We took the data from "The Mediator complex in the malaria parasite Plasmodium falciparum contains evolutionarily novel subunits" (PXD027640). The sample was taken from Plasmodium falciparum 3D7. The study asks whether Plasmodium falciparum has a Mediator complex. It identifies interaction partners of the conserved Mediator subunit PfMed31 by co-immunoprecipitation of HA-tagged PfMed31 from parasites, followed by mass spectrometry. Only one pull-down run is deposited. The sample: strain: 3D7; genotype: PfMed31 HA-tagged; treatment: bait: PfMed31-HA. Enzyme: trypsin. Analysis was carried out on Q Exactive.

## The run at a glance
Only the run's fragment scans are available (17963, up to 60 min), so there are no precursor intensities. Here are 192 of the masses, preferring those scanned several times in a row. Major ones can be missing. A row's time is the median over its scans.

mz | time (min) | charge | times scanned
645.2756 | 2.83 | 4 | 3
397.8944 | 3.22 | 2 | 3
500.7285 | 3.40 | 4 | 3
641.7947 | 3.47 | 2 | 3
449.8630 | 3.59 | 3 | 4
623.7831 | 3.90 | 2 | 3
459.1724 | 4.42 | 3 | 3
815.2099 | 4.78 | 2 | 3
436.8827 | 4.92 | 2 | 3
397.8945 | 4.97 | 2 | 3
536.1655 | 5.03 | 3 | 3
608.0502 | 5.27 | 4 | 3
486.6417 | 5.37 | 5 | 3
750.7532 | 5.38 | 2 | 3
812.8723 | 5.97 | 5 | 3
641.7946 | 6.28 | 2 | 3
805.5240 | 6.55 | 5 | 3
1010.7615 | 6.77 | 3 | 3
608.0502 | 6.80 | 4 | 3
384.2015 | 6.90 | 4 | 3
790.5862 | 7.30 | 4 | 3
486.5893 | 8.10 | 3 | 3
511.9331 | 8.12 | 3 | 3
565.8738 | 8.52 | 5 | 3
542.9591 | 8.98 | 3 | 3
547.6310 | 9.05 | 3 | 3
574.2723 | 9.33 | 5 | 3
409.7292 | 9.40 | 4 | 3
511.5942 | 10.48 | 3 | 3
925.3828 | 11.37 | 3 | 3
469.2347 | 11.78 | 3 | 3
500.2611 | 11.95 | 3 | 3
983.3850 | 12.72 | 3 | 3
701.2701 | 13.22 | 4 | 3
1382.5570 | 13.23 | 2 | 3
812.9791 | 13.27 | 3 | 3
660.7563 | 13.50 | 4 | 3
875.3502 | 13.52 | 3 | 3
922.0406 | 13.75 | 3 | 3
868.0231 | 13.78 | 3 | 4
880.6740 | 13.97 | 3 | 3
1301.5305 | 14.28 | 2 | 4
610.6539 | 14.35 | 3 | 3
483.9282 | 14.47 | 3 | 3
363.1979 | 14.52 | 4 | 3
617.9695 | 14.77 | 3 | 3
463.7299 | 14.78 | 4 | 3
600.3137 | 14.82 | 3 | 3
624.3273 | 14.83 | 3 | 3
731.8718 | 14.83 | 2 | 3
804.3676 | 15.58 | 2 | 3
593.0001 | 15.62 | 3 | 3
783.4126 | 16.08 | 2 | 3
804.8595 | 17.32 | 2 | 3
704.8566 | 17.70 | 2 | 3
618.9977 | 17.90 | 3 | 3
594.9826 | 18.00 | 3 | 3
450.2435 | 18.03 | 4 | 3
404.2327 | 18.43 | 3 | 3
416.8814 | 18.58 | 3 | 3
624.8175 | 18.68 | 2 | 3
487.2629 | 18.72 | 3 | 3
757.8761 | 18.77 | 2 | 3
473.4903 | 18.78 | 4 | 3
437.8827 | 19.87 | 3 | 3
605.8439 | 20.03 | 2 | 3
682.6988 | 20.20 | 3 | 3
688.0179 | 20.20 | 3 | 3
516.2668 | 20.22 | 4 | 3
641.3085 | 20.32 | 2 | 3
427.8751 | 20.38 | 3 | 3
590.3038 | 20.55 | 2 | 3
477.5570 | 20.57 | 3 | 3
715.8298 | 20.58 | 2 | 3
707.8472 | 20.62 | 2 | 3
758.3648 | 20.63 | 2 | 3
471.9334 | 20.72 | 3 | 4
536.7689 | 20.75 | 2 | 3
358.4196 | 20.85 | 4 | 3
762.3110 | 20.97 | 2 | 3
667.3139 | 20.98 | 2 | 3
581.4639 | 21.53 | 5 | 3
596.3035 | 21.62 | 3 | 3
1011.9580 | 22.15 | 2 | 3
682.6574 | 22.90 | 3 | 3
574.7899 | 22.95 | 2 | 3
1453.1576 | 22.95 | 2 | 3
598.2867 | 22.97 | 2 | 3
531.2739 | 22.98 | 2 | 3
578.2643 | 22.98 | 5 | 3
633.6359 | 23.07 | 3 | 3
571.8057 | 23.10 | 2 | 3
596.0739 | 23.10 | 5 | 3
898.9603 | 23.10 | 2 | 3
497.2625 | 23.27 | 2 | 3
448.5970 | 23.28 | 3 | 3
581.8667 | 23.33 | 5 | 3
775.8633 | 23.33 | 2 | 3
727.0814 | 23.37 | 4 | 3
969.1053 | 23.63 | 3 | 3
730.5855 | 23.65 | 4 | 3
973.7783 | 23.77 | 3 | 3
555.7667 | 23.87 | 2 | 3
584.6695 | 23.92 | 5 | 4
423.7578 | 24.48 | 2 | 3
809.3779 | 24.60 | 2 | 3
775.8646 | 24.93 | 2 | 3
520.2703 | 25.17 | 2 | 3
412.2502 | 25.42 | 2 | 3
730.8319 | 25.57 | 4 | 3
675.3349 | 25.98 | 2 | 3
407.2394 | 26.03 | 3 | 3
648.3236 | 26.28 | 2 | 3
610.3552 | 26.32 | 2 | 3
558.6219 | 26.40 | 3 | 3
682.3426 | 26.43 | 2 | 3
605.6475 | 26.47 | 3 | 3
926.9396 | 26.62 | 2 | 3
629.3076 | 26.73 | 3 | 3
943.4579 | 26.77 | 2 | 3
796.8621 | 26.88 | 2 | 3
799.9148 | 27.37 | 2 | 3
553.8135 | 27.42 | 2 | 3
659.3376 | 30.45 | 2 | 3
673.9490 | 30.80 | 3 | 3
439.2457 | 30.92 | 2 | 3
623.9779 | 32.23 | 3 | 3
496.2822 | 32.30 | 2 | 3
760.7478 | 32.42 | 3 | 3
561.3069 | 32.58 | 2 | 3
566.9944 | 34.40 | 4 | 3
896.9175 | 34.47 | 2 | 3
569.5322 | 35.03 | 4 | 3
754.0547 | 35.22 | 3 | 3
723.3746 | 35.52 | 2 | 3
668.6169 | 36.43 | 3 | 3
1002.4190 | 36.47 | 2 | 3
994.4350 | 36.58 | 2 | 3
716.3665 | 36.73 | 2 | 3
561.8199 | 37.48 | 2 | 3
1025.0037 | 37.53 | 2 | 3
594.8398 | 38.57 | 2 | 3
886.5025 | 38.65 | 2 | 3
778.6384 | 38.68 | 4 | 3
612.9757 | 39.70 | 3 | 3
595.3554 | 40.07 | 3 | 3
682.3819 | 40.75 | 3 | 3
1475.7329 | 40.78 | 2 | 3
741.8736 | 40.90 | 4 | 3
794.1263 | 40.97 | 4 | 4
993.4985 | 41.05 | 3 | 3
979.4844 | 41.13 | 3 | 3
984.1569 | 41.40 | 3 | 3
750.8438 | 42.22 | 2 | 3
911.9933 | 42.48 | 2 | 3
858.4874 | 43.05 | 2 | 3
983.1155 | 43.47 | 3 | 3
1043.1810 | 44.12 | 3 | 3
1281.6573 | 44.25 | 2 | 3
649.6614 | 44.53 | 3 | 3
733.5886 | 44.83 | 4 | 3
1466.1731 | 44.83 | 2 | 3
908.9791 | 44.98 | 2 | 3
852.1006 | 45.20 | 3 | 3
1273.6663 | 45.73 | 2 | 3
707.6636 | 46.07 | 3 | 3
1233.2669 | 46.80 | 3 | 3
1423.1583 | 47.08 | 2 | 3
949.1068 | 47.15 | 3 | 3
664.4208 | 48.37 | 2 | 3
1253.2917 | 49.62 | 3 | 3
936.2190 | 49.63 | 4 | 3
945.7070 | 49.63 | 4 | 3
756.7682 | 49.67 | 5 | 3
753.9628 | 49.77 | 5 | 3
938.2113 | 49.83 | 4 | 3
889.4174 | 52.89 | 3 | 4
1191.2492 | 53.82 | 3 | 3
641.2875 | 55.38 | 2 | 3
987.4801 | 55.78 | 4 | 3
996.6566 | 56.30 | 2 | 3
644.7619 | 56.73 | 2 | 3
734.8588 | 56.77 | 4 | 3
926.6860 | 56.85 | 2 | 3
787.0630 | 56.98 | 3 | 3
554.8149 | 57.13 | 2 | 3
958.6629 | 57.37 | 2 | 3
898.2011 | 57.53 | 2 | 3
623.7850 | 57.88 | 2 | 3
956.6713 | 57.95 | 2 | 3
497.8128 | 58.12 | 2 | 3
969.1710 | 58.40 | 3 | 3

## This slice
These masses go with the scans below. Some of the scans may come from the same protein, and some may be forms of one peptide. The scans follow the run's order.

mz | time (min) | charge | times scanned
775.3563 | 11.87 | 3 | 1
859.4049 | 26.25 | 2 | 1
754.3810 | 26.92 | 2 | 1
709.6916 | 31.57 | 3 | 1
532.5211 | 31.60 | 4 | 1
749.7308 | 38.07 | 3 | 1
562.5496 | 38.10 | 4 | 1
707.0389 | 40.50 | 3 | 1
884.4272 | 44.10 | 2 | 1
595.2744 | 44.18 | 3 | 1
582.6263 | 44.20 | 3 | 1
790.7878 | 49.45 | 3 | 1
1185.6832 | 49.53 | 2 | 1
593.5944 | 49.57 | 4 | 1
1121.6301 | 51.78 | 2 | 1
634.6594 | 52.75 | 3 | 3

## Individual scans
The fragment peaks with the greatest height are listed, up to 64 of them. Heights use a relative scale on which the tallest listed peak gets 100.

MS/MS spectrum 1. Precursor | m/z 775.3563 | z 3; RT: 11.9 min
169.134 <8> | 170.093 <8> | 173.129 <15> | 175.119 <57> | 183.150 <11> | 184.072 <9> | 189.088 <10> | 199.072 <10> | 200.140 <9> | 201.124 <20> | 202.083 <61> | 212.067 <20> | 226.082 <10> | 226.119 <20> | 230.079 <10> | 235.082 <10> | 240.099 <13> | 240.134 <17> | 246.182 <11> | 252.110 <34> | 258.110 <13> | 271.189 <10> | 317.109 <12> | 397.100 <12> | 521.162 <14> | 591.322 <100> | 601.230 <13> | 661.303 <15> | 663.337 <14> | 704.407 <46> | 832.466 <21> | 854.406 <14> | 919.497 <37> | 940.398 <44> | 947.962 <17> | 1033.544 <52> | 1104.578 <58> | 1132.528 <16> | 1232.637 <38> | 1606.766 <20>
Best hit: SNN(+0.98)NSTVNMEQANSQISSNKR
Chance of being right: 80%
Not ruled out: SNNN(+0.98)STVNMEQANSQISSNKR (confidence 5%)
Assigned peaks, taking the likeliest candidate:
- 173.129: TV-CO internal
- 175.119: y1
- 184.072: b2-H2O
- 189.088: ST internal
- 201.124: TV internal
- 202.083: b2
- 230.079: NN(+0.98) internal
- 240.099: EQ-H2O internal
- 258.110: EQ internal
- 317.109: b3
- 591.322: y5
- 704.407: y6
- 832.466: y7
- 919.497: y8
- 1033.544: y9
- 1104.578: y10
- 1232.637: y11
- 1606.766: y14

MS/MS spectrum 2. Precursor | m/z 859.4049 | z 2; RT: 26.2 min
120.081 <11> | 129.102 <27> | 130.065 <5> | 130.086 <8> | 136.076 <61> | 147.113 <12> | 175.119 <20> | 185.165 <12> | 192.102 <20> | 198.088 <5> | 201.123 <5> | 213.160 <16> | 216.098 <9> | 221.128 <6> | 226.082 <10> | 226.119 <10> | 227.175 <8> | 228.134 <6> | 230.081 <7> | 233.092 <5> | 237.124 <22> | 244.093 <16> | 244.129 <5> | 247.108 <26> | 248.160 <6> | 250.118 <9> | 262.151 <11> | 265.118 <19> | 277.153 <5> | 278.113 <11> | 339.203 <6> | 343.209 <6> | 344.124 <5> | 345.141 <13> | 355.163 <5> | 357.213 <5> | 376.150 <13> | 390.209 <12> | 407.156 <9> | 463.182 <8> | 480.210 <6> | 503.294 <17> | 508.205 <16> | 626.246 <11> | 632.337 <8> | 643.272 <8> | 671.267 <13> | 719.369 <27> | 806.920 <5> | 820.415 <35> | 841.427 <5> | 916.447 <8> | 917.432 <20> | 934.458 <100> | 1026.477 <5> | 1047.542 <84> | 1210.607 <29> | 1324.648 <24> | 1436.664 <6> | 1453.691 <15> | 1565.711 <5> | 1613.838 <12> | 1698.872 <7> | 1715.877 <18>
Best hit: YTENYINTSELQSR
Chance of being right: 99%
Assigned peaks:
- 136.076: Y immonium
- 175.119: y1
- 198.088: NT-H2O internal
- 216.098: NT internal
- 226.082: EN-H2O internal
- 228.134: IN internal
- 237.124: a2
- 244.093: EN internal
- 247.108: b2-H2O
- 250.118: NY-CO internal
- 262.151: y2
- 265.118: b2
- 277.153: YI internal
- 278.113: NY internal
- 345.141: TEN internal
- 376.150: b3-H2O
- 390.209: y3
- 407.156: ENY internal
- 480.210: a4
- 503.294: y4
- 508.205: b4
- 632.337: y5
- 643.272: a5
- 671.267: b5
- 719.369: y6
- 820.415: y7
- 916.447: y8-H2O
- 917.432: y8-NH3
- 934.458: y8
- 1047.542: y9
- 1210.607: y10
- 1324.648: y11
- 1436.664: y12-NH3
- 1453.691: y12

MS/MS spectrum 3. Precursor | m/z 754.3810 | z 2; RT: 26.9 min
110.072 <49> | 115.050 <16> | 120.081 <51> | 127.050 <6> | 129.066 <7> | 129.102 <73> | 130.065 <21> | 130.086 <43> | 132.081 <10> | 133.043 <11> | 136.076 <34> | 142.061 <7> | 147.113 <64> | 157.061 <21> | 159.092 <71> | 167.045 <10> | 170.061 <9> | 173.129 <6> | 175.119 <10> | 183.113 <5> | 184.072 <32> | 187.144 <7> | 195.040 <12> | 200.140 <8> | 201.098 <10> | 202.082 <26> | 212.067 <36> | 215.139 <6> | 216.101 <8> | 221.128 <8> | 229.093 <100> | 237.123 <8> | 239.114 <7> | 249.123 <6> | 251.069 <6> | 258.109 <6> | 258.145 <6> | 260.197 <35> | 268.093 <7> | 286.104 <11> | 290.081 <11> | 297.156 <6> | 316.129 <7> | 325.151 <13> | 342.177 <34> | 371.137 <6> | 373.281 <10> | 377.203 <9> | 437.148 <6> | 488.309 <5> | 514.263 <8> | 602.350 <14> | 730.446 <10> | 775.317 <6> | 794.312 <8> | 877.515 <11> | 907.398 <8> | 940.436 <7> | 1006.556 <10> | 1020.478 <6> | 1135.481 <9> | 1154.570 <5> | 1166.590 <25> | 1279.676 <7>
Best hit: NNLC(+57.02)EFKNDILK
Chance of being right: 99%
Assigned peaks:
- 120.081: F immonium
- 129.102: y1-H2O
- 130.086: y1-NH3
- 133.043: C(cam) immonium
- 147.113: y1
- 201.098: a2
- 212.067: b2-NH3
- 229.093: b2
- 260.197: y2
- 290.081: C(+57.02)E internal
- 325.151: b3-NH3
- 342.177: b3
- 373.281: y3
- 437.148: C(+57.02)EF internal
- 488.309: y4
- 602.350: y5
- 730.446: y6
- 877.515: y7
- 1006.556: y8
- 1135.481: b9
- 1166.590: y9
- 1279.676: y10

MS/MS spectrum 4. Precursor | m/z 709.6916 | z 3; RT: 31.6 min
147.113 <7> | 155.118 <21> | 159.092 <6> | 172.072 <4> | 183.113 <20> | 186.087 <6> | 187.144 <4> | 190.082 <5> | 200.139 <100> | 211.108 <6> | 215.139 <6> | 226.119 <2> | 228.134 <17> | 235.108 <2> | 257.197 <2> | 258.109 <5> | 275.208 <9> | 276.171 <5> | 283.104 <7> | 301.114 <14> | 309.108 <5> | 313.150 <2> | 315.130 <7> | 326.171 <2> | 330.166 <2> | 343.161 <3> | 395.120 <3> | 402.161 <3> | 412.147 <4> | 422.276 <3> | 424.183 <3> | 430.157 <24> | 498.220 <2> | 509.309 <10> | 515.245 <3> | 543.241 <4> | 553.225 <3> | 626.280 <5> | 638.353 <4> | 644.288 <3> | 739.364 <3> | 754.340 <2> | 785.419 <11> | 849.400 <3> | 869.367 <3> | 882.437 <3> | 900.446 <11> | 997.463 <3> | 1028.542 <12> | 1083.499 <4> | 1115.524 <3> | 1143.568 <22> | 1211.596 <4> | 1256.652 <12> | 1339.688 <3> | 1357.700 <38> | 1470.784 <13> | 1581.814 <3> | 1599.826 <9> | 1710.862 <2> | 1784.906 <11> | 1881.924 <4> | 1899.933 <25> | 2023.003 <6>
Best hit: NIDGQEITIDKDFESFKK
Chance of being right: 99%
Assigned peaks:
- 147.113: y1
- 186.087: GQ internal
- 187.144: IT-CO internal
- 200.139: a2
- 211.108: b2-NH3
- 215.139: IT internal
- 228.134: b2
- 235.108: SF internal
- 257.197: y2-H2O
- 258.109: QE internal
- 275.208: y2
- 276.171: FK internal
- 301.114: DGQ internal
- 315.130: GQE internal
- 330.166: TID internal
- 343.161: b3
- 422.276: y3
- 430.157: DGQE internal
- 509.309: y4
- 638.353: y5
- 785.419: y6
- 882.437: y7-H2O
- 900.446: y7
- 1028.542: y8
- 1143.568: y9
- 1256.652: y10
- 1339.688: y11-H2O
- 1357.700: y11
- 1470.784: y12
- 1581.814: y13-H2O
- 1599.826: y13
- 1710.862: y14-NH3
- 1784.906: y15
- 1881.924: y16-H2O
- 1899.933: y16

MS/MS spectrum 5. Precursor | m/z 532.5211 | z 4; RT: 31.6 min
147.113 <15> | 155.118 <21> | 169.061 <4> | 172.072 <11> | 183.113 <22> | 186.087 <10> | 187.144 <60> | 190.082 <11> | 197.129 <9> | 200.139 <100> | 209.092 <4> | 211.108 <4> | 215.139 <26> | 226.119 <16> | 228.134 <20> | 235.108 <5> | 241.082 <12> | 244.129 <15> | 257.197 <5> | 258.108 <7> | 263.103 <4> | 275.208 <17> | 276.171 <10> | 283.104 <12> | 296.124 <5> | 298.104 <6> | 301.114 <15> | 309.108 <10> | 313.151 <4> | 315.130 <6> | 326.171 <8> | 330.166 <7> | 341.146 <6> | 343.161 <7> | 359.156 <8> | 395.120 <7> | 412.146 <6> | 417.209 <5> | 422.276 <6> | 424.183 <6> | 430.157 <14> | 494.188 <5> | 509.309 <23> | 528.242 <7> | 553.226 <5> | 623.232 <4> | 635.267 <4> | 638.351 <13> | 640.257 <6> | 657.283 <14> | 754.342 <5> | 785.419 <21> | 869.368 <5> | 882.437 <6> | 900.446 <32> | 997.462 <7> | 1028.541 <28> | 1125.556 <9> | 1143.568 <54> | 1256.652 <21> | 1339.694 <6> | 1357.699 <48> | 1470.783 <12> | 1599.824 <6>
The same neutral mass as scan 4, at another charge and at about the same time. The peaks in common include scan 4's y6, y7, y8, y9, y10, y11, y12 and y13.
Best hit: NIDGQEITIDKDFESFKK
Chance of being right: 99%
Assigned peaks:
- 147.113: y1
- 186.087: GQ internal
- 187.144: IT-CO internal
- 197.129: IT-H2O internal
- 200.139: a2
- 211.108: b2-NH3
- 215.139: IT internal
- 228.134: b2
- 235.108: SF internal
- 244.129: DK internal
- 257.197: y2-H2O
- 258.108: QE internal
- 263.103: DF internal
- 275.208: y2
- 276.171: FK internal
- 301.114: DGQ internal
- 315.130: GQE internal
- 330.166: TID internal
- 343.161: b3
- 359.156: DKD internal
- 422.276: y3
- 430.157: DGQE internal
- 509.309: y4
- 528.242: b5
- 638.351: y5
- 640.257: b6-NH3
- 657.283: b6
- 785.419: y6
- 882.437: y7-H2O
- 900.446: y7
- 1028.541: y8
- 1125.556: y9-H2O
- 1143.568: y9
- 1256.652: y10
- 1339.694: y11-H2O
- 1357.699: y11
- 1470.783: y12
- 1599.824: y13

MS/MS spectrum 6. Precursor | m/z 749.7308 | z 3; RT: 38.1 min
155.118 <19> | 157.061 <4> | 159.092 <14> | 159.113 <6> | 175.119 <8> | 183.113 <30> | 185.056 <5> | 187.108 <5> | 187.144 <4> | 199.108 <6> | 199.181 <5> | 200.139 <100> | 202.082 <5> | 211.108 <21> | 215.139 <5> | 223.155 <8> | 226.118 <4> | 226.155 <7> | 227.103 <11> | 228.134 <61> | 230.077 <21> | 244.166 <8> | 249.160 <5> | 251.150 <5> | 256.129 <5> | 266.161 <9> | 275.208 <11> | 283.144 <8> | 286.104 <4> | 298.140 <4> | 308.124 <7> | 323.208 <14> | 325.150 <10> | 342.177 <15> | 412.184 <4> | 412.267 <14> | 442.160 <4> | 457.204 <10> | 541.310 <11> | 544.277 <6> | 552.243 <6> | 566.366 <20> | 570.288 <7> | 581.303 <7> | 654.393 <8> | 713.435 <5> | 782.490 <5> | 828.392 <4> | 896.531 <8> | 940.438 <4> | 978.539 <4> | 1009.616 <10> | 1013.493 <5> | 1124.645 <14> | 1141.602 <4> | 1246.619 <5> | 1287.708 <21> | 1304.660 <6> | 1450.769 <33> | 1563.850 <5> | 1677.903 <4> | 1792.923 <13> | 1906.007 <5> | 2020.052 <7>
Best hit: NLNIDNIYYDLNKIEHKK
Chance of being right: 99%
Assigned peaks:
- 200.139: a2
- 202.082: DN-CO internal
- 211.108: b2-NH3
- 228.134: b2
- 230.077: DN internal
- 266.161: HK internal
- 275.208: y2
- 325.150: b3-NH3
- 342.177: b3
- 412.267: y3
- 442.160: YYD internal
- 457.204: NIDN internal
- 541.310: y4
- 570.288: b5
- 654.393: y5
- 782.490: y6
- 896.531: y7
- 1009.616: y8
- 1124.645: y9
- 1287.708: y10
- 1450.769: y11
- 1563.850: y12
- 1677.903: y13
- 1792.923: y14
- 1906.007: y15
- 2020.052: y16

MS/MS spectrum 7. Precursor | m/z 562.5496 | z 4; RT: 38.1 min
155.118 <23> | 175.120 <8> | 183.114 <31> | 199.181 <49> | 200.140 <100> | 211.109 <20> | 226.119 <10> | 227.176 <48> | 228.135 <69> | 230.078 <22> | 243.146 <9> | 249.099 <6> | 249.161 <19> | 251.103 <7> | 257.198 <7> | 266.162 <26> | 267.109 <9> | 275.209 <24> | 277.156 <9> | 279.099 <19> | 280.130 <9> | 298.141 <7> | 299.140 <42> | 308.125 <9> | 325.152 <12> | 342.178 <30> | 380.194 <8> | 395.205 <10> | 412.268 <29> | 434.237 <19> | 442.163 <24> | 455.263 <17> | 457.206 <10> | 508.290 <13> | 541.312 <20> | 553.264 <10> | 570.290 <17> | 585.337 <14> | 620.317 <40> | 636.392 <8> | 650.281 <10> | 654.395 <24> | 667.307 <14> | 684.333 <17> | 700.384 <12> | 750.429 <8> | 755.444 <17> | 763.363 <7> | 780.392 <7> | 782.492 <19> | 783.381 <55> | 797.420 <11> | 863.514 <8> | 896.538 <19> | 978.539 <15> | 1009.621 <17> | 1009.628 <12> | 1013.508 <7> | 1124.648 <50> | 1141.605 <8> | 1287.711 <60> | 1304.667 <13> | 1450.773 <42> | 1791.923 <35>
The same neutral mass as scan 6, at another charge and at about the same time. The peaks in common include scan 6's y4, y5, y6, y7, y8, y9, y10 and y11.
Best hit: NLNIDNIYYDLNKIEHKK
Chance of being right: 99%
Assigned peaks:
- 200.140: a2
- 211.109: b2-NH3
- 228.135: b2
- 230.078: DN internal
- 243.146: NK internal
- 249.099: EH-H2O internal
- 249.161: IY-CO internal
- 251.103: YD-CO internal
- 257.198: y2-H2O
- 266.162: HK internal
- 267.109: EH internal
- 275.209: y2
- 277.156: IY internal
- 279.099: YD internal
- 325.152: b3-NH3
- 342.178: b3
- 380.194: IEH internal
- 395.205: EHK internal
- 412.268: y3
- 442.163: YYD internal
- 455.263: b4
- 457.206: NIDN internal
- 508.290: KIEH internal
- 541.312: y4
- 553.264: b5-NH3
- 570.290: b5
- 654.395: y5
- 667.307: b6-NH3
- 684.333: b6
- 780.392: b7-NH3
- 782.492: y6
- 797.420: b7
- 896.538: y7
- 1009.621: y8
- 1124.648: y9
- 1287.711: y10
- 1450.773: y11

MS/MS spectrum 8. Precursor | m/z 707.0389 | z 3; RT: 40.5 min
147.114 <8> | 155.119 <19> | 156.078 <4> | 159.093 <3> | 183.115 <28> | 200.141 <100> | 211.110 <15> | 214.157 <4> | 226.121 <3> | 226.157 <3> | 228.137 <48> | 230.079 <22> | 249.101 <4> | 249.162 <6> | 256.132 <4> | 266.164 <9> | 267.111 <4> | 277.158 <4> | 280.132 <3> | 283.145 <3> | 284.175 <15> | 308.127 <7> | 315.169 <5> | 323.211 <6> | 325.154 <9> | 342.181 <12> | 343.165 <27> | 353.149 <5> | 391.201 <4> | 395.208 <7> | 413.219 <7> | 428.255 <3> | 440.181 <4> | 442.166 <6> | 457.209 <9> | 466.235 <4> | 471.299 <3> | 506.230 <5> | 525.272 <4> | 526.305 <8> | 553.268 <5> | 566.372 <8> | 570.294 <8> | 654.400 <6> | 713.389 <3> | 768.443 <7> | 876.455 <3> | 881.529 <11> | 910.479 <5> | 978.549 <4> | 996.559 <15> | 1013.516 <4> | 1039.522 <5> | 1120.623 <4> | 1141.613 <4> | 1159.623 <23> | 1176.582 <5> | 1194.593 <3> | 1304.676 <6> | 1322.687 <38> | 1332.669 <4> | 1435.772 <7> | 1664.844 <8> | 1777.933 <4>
Compared with scan 7, the neutral mass is about 128.07 Da lighter. Recurring here: scan 7's b2, b3 and b5. Shifted by that mass: scan 7's y8 to 881.529 (y7 here), y9 to 996.559 (y8 here), y10 to 1159.623 (y9 here), y11 to 1322.687 (y10 here).
Best hit: NLNIDNIYYDLNKIEHK
Chance of being right: 90%
Assigned peaks:
- 147.114: y1
- 200.141: a2
- 211.110: b2-NH3
- 228.137: b2
- 230.079: DN internal
- 249.101: EH-H2O internal
- 249.162: IY-CO internal
- 266.164: y2-H2O
- 267.111: EH internal
- 277.158: IY internal
- 284.175: y2
- 325.154: b3-NH3
- 342.181: b3
- 343.165: NID internal
- 391.201: NIY internal
- 395.208: y3-H2O
- 413.219: y3
- 442.166: YYD internal
- 457.209: NIDN internal
- 506.230: DNIY internal
- 526.305: y4
- 553.268: b5-NH3
- 570.294: b5
- 654.400: y5
- 768.443: y6
- 881.529: y7
- 978.549: y8-H2O
- 996.559: y8
- 1141.613: y9-H2O
- 1159.623: y9
- 1304.676: y10-H2O
- 1322.687: y10
- 1435.772: y11
- 1664.844: y13
- 1777.933: y14

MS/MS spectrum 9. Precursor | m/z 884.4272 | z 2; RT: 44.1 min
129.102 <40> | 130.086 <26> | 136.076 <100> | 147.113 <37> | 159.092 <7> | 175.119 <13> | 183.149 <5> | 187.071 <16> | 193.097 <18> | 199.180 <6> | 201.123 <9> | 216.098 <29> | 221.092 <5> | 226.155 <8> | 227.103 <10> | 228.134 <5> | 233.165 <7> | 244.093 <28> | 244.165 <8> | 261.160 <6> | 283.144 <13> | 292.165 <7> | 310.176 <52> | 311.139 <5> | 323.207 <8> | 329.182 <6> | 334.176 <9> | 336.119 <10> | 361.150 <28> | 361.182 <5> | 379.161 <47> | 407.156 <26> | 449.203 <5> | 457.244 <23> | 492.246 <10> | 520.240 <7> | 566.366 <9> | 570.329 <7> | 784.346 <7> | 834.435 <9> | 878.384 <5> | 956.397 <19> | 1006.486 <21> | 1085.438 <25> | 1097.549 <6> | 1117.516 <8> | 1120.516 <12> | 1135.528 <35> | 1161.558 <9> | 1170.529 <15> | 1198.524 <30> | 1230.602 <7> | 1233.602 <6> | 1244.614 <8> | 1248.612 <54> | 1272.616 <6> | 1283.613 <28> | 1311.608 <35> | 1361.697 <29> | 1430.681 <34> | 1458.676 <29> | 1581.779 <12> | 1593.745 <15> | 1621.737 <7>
Best hit: ADGYIIEGDELLFYK with a sodium ion in place of a proton (+21.982 Da) (unlocalised)
Chance of being right: 90%
Assigned peaks:
- 129.102: y1-H2O
- 130.086: y1-NH3
- 136.076: Y immonium
- 147.113: y1
- 187.071: b2
- 193.097: GY-CO internal
- 216.098: a3
- 221.092: GY internal
- 233.165: LF-CO internal
- 244.093: b3
- 261.160: LF internal
- 283.144: FY-CO internal
- 292.165: y2-H2O
- 310.176: y2
- 311.139: FY internal
- 334.176: GYI internal
- 336.119: DGY internal
- 379.161: a4
- 407.156: b4
- 449.203: DGYI internal
- 457.244: y3
- 492.246: a5
- 520.240: b5
- 570.329: y4
- 834.435: y6
- 1006.486: y8
- 1085.438: b10
- 1117.516: y9-H2O
- 1135.528: y9
- 1170.529: a11
- 1198.524: b11
- 1230.602: y10-H2O
- 1248.612: y10
- 1283.613: a12
- 1311.608: b12
- 1361.697: y11
- 1430.681: a13
- 1458.676: b13
- 1581.779: y13
- 1593.745: a14
- 1621.737: b14

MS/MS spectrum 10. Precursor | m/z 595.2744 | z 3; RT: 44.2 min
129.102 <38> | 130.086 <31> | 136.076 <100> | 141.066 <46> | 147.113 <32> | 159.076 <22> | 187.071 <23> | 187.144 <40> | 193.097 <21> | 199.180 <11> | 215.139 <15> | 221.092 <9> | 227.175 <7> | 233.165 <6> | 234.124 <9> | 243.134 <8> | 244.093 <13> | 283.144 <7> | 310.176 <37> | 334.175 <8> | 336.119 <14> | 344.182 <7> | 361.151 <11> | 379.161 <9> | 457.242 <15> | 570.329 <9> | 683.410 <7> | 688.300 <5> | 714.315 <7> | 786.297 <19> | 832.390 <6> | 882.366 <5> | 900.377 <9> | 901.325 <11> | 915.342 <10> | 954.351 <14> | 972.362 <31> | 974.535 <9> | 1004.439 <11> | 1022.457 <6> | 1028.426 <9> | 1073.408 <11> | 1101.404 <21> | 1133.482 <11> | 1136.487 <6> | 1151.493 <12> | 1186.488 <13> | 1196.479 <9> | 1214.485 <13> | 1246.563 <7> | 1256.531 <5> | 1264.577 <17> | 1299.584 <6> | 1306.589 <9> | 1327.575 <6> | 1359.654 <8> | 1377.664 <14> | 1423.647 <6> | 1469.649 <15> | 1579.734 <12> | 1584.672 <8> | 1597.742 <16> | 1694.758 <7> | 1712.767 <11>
Compared with scan 9, the neutral mass is about 15.96 Da heavier. Shared peaks include scan 9's b2, b3, y1, y2, y3 and y4. Shifted by that mass: that scan's b10 to 1101.404, b11 to 1214.485, b12 to 1327.575, y9 to 1151.493, y10 to 1264.577.
Best hit: ADGYIIEGDELLFYK with a calcium ion in place of two protons (+37.947 Da); the site is not settled
Chance of being right: 90%
Assigned peaks:
- 129.102: y1-H2O
- 130.086: y1-NH3
- 136.076: Y immonium
- 147.113: y1
- 159.076: a2
- 187.071: b2
- 193.097: GY-CO internal
- 199.180: II-CO internal
- 215.139: EL-CO internal
- 221.092: GY internal
- 227.175: II internal
- 243.134: EL internal
- 244.093: b3
- 310.176: y2
- 334.175: GYI internal
- 336.119: DGY internal
- 457.242: y3
- 570.329: y4
- 683.410: y5
- 954.351: b9-H2O
- 972.362: b9
- 1073.408: a10
- 1101.404: b10
- 1133.482: y9-H2O
- 1151.493: y9
- 1186.488: a11
- 1196.479: b11-H2O
- 1214.485: b11
- 1246.563: y10-H2O
- 1264.577: y10
- 1299.584: a12
- 1327.575: b12
- 1359.654: y11-H2O
- 1377.664: y11
- 1579.734: y13-H2O
- 1597.742: y13
- 1694.758: y14-H2O
- 1712.767: y14

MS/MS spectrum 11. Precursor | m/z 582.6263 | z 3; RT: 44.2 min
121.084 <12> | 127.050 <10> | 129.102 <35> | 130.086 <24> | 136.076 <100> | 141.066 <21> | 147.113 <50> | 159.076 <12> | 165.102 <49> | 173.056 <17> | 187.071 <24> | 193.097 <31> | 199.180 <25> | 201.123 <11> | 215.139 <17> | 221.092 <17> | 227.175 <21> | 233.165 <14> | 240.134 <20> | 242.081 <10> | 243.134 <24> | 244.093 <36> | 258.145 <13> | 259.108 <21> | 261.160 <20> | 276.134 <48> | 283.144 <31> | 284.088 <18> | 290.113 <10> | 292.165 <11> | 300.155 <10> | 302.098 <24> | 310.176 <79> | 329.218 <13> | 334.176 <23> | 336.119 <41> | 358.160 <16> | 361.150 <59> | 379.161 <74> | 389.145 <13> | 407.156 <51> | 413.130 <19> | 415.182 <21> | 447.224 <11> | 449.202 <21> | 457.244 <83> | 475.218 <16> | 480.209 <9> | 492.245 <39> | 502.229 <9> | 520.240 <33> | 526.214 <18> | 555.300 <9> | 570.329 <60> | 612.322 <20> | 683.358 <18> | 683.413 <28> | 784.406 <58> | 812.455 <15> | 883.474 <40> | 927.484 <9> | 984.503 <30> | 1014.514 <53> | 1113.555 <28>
Relative to scan 9, the neutral mass is about 21.98 Da lighter. The peaks in common include that scan's b2, b3, b4, b5, y1, y2, y3 and y4. Shifted by that mass: scan 9's y6 to 812.455, y8 to 984.503, y9 to 1113.555.
Best hit: ADGYIIEGDELLFYK
Chance of being right: 99%
Assigned peaks:
- 129.102: y1-H2O
- 130.086: y1-NH3
- 136.076: Y immonium
- 147.113: y1
- 159.076: a2
- 187.071: b2
- 244.093: b3
- 284.088: EGD-H2O internal
- 292.165: y2-H2O
- 300.155: IEG internal
- 302.098: EGD internal
- 310.176: y2
- 334.176: GYI internal
- 336.119: DGY internal
- 358.160: DEL internal
- 379.161: a4
- 389.145: b4-H2O
- 407.156: b4
- 415.182: IEGD internal
- 449.202: DGYI internal
- 457.244: y3
- 492.245: a5
- 502.229: b5-H2O
- 520.240: b5
- 570.329: y4
- 683.413: y5
- 812.455: y6
- 927.484: y7
- 984.503: y8
- 1113.555: y9
Likely also present: FQVGSLVMVTAGHSVGR (3+), giving b2 276.134, y5 555.300, y6 612.322, y7 683.358, y8 784.406, y9 883.474, y10 1014.514

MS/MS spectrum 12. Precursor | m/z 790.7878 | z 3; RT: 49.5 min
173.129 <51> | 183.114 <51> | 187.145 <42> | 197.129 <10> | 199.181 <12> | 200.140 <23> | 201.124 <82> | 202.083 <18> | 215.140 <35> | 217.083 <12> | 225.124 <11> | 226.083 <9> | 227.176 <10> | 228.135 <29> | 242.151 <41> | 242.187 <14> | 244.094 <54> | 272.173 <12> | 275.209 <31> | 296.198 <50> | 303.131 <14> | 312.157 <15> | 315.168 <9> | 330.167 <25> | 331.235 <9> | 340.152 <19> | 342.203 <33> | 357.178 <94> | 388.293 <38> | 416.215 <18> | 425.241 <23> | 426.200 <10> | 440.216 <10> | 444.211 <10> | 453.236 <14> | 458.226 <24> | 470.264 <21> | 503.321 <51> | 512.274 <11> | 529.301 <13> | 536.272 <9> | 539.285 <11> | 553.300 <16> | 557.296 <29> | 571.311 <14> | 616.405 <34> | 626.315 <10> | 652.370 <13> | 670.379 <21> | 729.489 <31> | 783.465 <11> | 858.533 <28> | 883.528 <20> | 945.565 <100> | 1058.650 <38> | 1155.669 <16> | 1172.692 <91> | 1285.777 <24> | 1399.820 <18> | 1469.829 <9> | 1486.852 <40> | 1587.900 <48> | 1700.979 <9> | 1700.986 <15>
Best hit: VTLQDILTSNINLSEIIDLKK
Chance of being right: 99%
Assigned peaks:
- 173.129: a2
- 183.114: b2-H2O
- 187.145: TL-CO internal
- 197.129: TL-H2O internal
- 199.181: IL-CO internal
- 200.140: NI-CO internal
- 201.124: b2
- 202.083: SN internal
- 215.140: TL internal
- 217.083: SE internal
- 227.176: IL internal
- 228.135: NI internal
- 242.151: LQ internal
- 242.187: LK internal
- 244.094: QD internal
- 275.209: y2
- 296.198: b3-H2O
- 303.131: TSN internal
- 312.157: LSE-H2O internal
- 315.168: SNI internal
- 330.167: LSE internal
- 342.203: DIL internal
- 357.178: LQD internal
- 388.293: y3
- 416.215: LTSN internal
- 425.241: b4-NH3
- 444.211: NLSE internal
- 458.226: TLQD internal
- 470.264: LQDI internal
- 503.321: y4
- 529.301: a5
- 539.285: b5-H2O
- 557.296: b5
- 616.405: y5
- 652.370: b6-H2O
- 670.379: b6
- 729.489: y6
- 783.465: b7
- 858.533: y7
- 945.565: y8
- 1058.650: y9
- 1155.669: y10-NH3
- 1172.692: y10
- 1285.777: y11
- 1399.820: y12
- 1469.829: y13-NH3
- 1486.852: y13
- 1587.900: y14
- 1700.979: y15

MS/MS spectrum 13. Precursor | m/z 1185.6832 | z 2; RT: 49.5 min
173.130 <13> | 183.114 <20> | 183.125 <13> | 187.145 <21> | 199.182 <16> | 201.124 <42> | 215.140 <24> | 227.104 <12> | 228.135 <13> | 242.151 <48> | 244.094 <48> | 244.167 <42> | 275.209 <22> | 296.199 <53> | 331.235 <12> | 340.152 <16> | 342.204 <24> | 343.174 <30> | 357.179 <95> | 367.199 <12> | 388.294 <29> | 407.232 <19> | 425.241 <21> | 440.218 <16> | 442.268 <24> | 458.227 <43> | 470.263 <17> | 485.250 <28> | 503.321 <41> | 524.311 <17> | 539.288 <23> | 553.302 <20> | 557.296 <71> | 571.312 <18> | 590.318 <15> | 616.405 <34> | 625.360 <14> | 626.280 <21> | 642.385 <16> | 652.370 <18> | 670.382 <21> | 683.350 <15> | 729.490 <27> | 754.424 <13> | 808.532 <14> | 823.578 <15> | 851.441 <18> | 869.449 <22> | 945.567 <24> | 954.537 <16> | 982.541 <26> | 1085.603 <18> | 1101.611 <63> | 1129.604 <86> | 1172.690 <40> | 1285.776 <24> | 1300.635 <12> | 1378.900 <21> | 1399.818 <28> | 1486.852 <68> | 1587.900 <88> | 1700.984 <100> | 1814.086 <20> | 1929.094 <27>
The same neutral mass as scan 12, in a different charge state and at about the same time. The peaks in common include scan 12's y6, y8, y10, y11, y12, y13, y14 and y15.
Best hit: VTLQDILTSNINLSEIIDLKK
Chance of being right: 99%
Assigned peaks:
- 173.130: a2
- 183.114: b2-H2O
- 187.145: TL-CO internal
- 201.124: b2
- 215.140: TL internal
- 228.135: NI internal
- 242.151: LQ internal
- 244.094: QD internal
- 275.209: y2
- 296.199: b3-H2O
- 342.204: DIL internal
- 357.179: LQD internal
- 388.294: y3
- 425.241: b4-NH3
- 442.268: b4
- 458.227: TLQD internal
- 470.263: LQDI internal
- 503.321: y4
- 539.288: b5-H2O
- 557.296: b5
- 616.405: y5
- 642.385: a6
- 652.370: b6-H2O
- 670.382: b6
- 729.490: y6
- 945.567: y8
- 1172.690: y10
- 1285.776: y11
- 1399.818: y12
- 1486.852: y13
- 1587.900: y14
- 1700.984: y15
- 1814.086: y16
- 1929.094: y17

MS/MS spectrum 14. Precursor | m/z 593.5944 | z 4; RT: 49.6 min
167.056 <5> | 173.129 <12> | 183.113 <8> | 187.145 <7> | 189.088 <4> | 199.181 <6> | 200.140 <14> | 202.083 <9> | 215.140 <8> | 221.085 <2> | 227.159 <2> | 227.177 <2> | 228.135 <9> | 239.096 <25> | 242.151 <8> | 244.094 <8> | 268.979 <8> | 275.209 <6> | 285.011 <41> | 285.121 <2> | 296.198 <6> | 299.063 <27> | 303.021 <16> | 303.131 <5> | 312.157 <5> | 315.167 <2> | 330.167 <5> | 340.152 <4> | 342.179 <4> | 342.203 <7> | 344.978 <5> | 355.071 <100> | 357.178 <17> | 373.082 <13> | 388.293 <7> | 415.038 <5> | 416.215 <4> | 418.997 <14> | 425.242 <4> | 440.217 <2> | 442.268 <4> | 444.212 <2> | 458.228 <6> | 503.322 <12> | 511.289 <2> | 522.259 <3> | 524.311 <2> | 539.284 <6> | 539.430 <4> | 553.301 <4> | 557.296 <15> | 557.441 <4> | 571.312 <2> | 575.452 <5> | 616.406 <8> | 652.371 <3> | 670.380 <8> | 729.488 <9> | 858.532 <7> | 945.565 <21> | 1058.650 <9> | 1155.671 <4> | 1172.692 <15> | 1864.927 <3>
Best hit: VTLQDILTSNINLSEIIDLKK via the M+1 peak
Chance of being right: 99%
Assigned peaks:
- 173.129: a2
- 183.113: b2-H2O
- 275.209: y2
- 285.121: TSN-H2O internal
- 296.198: b3-H2O
- 303.131: TSN internal
- 312.157: LSE-H2O internal
- 315.167: SNI internal
- 330.167: LSE internal
- 342.179: NIN internal
- 342.203: DIL internal
- 357.178: LQD internal
- 388.293: y3
- 416.215: LTSN internal
- 425.242: b4-NH3
- 442.268: b4
- 444.212: NLSE internal
- 458.228: TLQD internal
- 503.322: y4
- 539.284: b5-H2O
- 557.296: b5
- 616.406: y5
- 652.371: b6-H2O
- 670.380: b6
- 729.488: y6
- 858.532: y7
- 945.565: y8
- 1058.650: y9
- 1155.671: y10-NH3
- 1172.692: y10

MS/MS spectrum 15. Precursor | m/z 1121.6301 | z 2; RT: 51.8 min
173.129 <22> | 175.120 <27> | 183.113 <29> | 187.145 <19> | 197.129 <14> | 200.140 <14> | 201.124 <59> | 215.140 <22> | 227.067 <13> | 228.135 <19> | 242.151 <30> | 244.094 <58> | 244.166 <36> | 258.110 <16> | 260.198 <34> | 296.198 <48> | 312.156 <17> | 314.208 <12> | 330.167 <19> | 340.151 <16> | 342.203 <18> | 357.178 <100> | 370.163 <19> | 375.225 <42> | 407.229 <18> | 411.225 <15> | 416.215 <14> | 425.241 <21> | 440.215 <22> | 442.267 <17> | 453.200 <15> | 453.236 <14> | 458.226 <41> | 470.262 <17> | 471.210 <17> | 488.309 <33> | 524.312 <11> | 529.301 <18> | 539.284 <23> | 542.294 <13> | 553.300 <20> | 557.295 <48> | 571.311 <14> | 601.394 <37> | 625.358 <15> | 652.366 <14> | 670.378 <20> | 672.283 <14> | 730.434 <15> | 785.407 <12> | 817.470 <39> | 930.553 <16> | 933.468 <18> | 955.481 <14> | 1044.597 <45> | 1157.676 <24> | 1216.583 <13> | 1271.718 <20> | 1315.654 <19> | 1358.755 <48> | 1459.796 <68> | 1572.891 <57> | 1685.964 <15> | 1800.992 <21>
Against scan 12, the neutral mass is about 128.10 Da lighter. Recurring here: that scan's b2, b5 and b6. Moved by the same mass: that scan's y3 to 260.198 (y2 here), y4 to 375.225 (y3 here), y5 to 488.309 (y4 here), y6 to 601.394 (y5 here), y7 to 730.434 (y6 here).
Best hit: VTLQDILTSNINLSEIIDLK
Chance of being right: 99%
Assigned peaks:
- 173.129: a2
- 183.113: b2-H2O
- 187.145: TL-CO internal
- 197.129: TL-H2O internal
- 200.140: NI-CO internal
- 201.124: b2
- 215.140: TL internal
- 228.135: NI internal
- 242.151: LQ internal
- 244.094: QD internal
- 260.198: y2
- 296.198: b3-H2O
- 312.156: LSE-H2O internal
- 314.208: b3
- 330.167: LSE internal
- 342.203: DIL internal
- 357.178: LQD internal
- 375.225: y3
- 416.215: LTSN internal
- 425.241: b4-NH3
- 442.267: b4
- 458.226: TLQD internal
- 470.262: LQDI internal
- 488.309: y4
- 529.301: a5
- 539.284: b5-H2O
- 557.295: b5
- 601.394: y5
- 652.366: b6-H2O
- 670.378: b6
- 730.434: y6
- 817.470: y7
- 930.553: y8
- 1044.597: y9
- 1157.676: y10
- 1271.718: y11
- 1358.755: y12
- 1459.796: y13
- 1572.891: y14
- 1685.964: y15
- 1800.992: y16

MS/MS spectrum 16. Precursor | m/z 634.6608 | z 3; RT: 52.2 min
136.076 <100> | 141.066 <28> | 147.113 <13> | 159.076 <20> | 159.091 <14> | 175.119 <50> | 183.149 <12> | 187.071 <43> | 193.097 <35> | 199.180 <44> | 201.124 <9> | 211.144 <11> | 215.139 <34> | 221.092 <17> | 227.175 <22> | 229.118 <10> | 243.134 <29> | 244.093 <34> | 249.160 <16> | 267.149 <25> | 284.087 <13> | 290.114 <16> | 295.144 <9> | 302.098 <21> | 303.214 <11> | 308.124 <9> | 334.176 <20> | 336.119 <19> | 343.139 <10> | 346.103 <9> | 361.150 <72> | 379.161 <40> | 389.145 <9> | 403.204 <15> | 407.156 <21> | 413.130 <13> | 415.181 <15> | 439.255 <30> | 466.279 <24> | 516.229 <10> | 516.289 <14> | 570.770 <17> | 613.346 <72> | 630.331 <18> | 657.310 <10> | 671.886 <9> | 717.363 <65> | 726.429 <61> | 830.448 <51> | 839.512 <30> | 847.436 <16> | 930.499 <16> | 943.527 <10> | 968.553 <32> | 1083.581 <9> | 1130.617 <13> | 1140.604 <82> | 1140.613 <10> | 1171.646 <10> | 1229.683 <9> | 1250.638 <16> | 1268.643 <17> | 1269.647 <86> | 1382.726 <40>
Compared with scan 11, the neutral mass is about 156.10 Da heavier. The peaks in common include that scan's b2, b3 and b4. Moved by the same mass: scan 11's y1 to 303.214 (y2 here), y2 to 466.279 (y3 here), y3 to 613.346 (y4 here), y4 to 726.429 (y5 here), y5 to 839.512 (y6 here).
Best hit: ADGYIIEGDELLFYKR
Chance of being right: 99%
Assigned peaks:
- 136.076: Y immonium
- 159.076: a2
- 175.119: y1
- 187.071: b2
- 193.097: GY-CO internal
- 199.180: II-CO internal
- 215.139: IE-CO internal
- 221.092: GY internal
- 227.175: II internal
- 243.134: IE internal
- 244.093: b3
- 284.087: EGD-H2O internal
- 302.098: EGD internal
- 303.214: y2
- 334.176: GYI internal
- 336.119: DGY internal
- 379.161: a4
- 389.145: b4-H2O
- 407.156: b4
- 415.181: IEGD internal
- 466.279: y3
- 613.346: y4
- 726.429: y5
- 839.512: y6
- 968.553: y7
- 1083.581: y8
- 1140.604: y9
- 1269.647: y10
- 1382.726: y11

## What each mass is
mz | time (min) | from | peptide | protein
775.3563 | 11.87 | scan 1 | SNN(+0.98)NSTVNMEQANSQISSNKR (uncertain) | Uncharacterized protein (Q8I3J7)
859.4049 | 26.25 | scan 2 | YTENYINTSELQSR | Uncharacterized protein (Q8I3J7)
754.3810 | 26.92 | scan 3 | NNLC(+57.02)EFKNDILK | Uncharacterized protein (Q8I3J7)
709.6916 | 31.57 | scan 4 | NIDGQEITIDKDFESFKK | Uncharacterized protein (Q8I3J7)
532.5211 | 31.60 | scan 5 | NIDGQEITIDKDFESFKK | Uncharacterized protein (Q8I3J7)
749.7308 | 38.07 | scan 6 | NLNIDNIYYDLNKIEHKK | Uncharacterized protein (Q8I3J7)
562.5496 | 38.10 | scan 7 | NLNIDNIYYDLNKIEHKK | Uncharacterized protein (Q8I3J7)
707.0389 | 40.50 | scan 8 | NLNIDNIYYDLNKIEHK | Uncharacterized protein (Q8I3J7)
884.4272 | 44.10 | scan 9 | ADGYIIEGDELLFYK with a sodium ion in place of a proton (+21.982 Da); the site is not settled | 40S ribosomal protein S8 (Q8IM10)
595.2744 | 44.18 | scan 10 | ADGYIIEGDELLFYK with a calcium ion in place of two protons (+37.947 Da); the site is not settled | 40S ribosomal protein S8 (Q8IM10)
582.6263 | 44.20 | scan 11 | ADGYIIEGDELLFYK | 40S ribosomal protein S8 (Q8IM10)
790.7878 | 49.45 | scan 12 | VTLQDILTSNINLSEIIDLKK | Uncharacterized protein (Q8I3J7)
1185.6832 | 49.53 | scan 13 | VTLQDILTSNINLSEIIDLKK | Uncharacterized protein (Q8I3J7)
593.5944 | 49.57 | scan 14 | VTLQDILTSNINLSEIIDLKK via the M+1 peak | Uncharacterized protein (Q8I3J7)
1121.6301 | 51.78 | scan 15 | VTLQDILTSNINLSEIIDLK | Uncharacterized protein (Q8I3J7)
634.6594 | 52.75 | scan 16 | ADGYIIEGDELLFYKR | 40S ribosomal protein S8 (Q8IM10)

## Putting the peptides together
- Scans 1, 2, 3, 4, 5, 6, 7, 8, 12, 13, 14 and 15: 8 peptides of Uncharacterized protein (PF3D7_0526800, Q8I3J7). These scans cover residues 107-124, 147-176, 210-230, 258-271 and 331-351 of its 368 residues.
- Scans 9, 10, 11 and 16: 2 peptides of 40S ribosomal protein S8 (PF3D7_1408600, Q8IM10). These scans cover residues 195-210 of its 218 residues.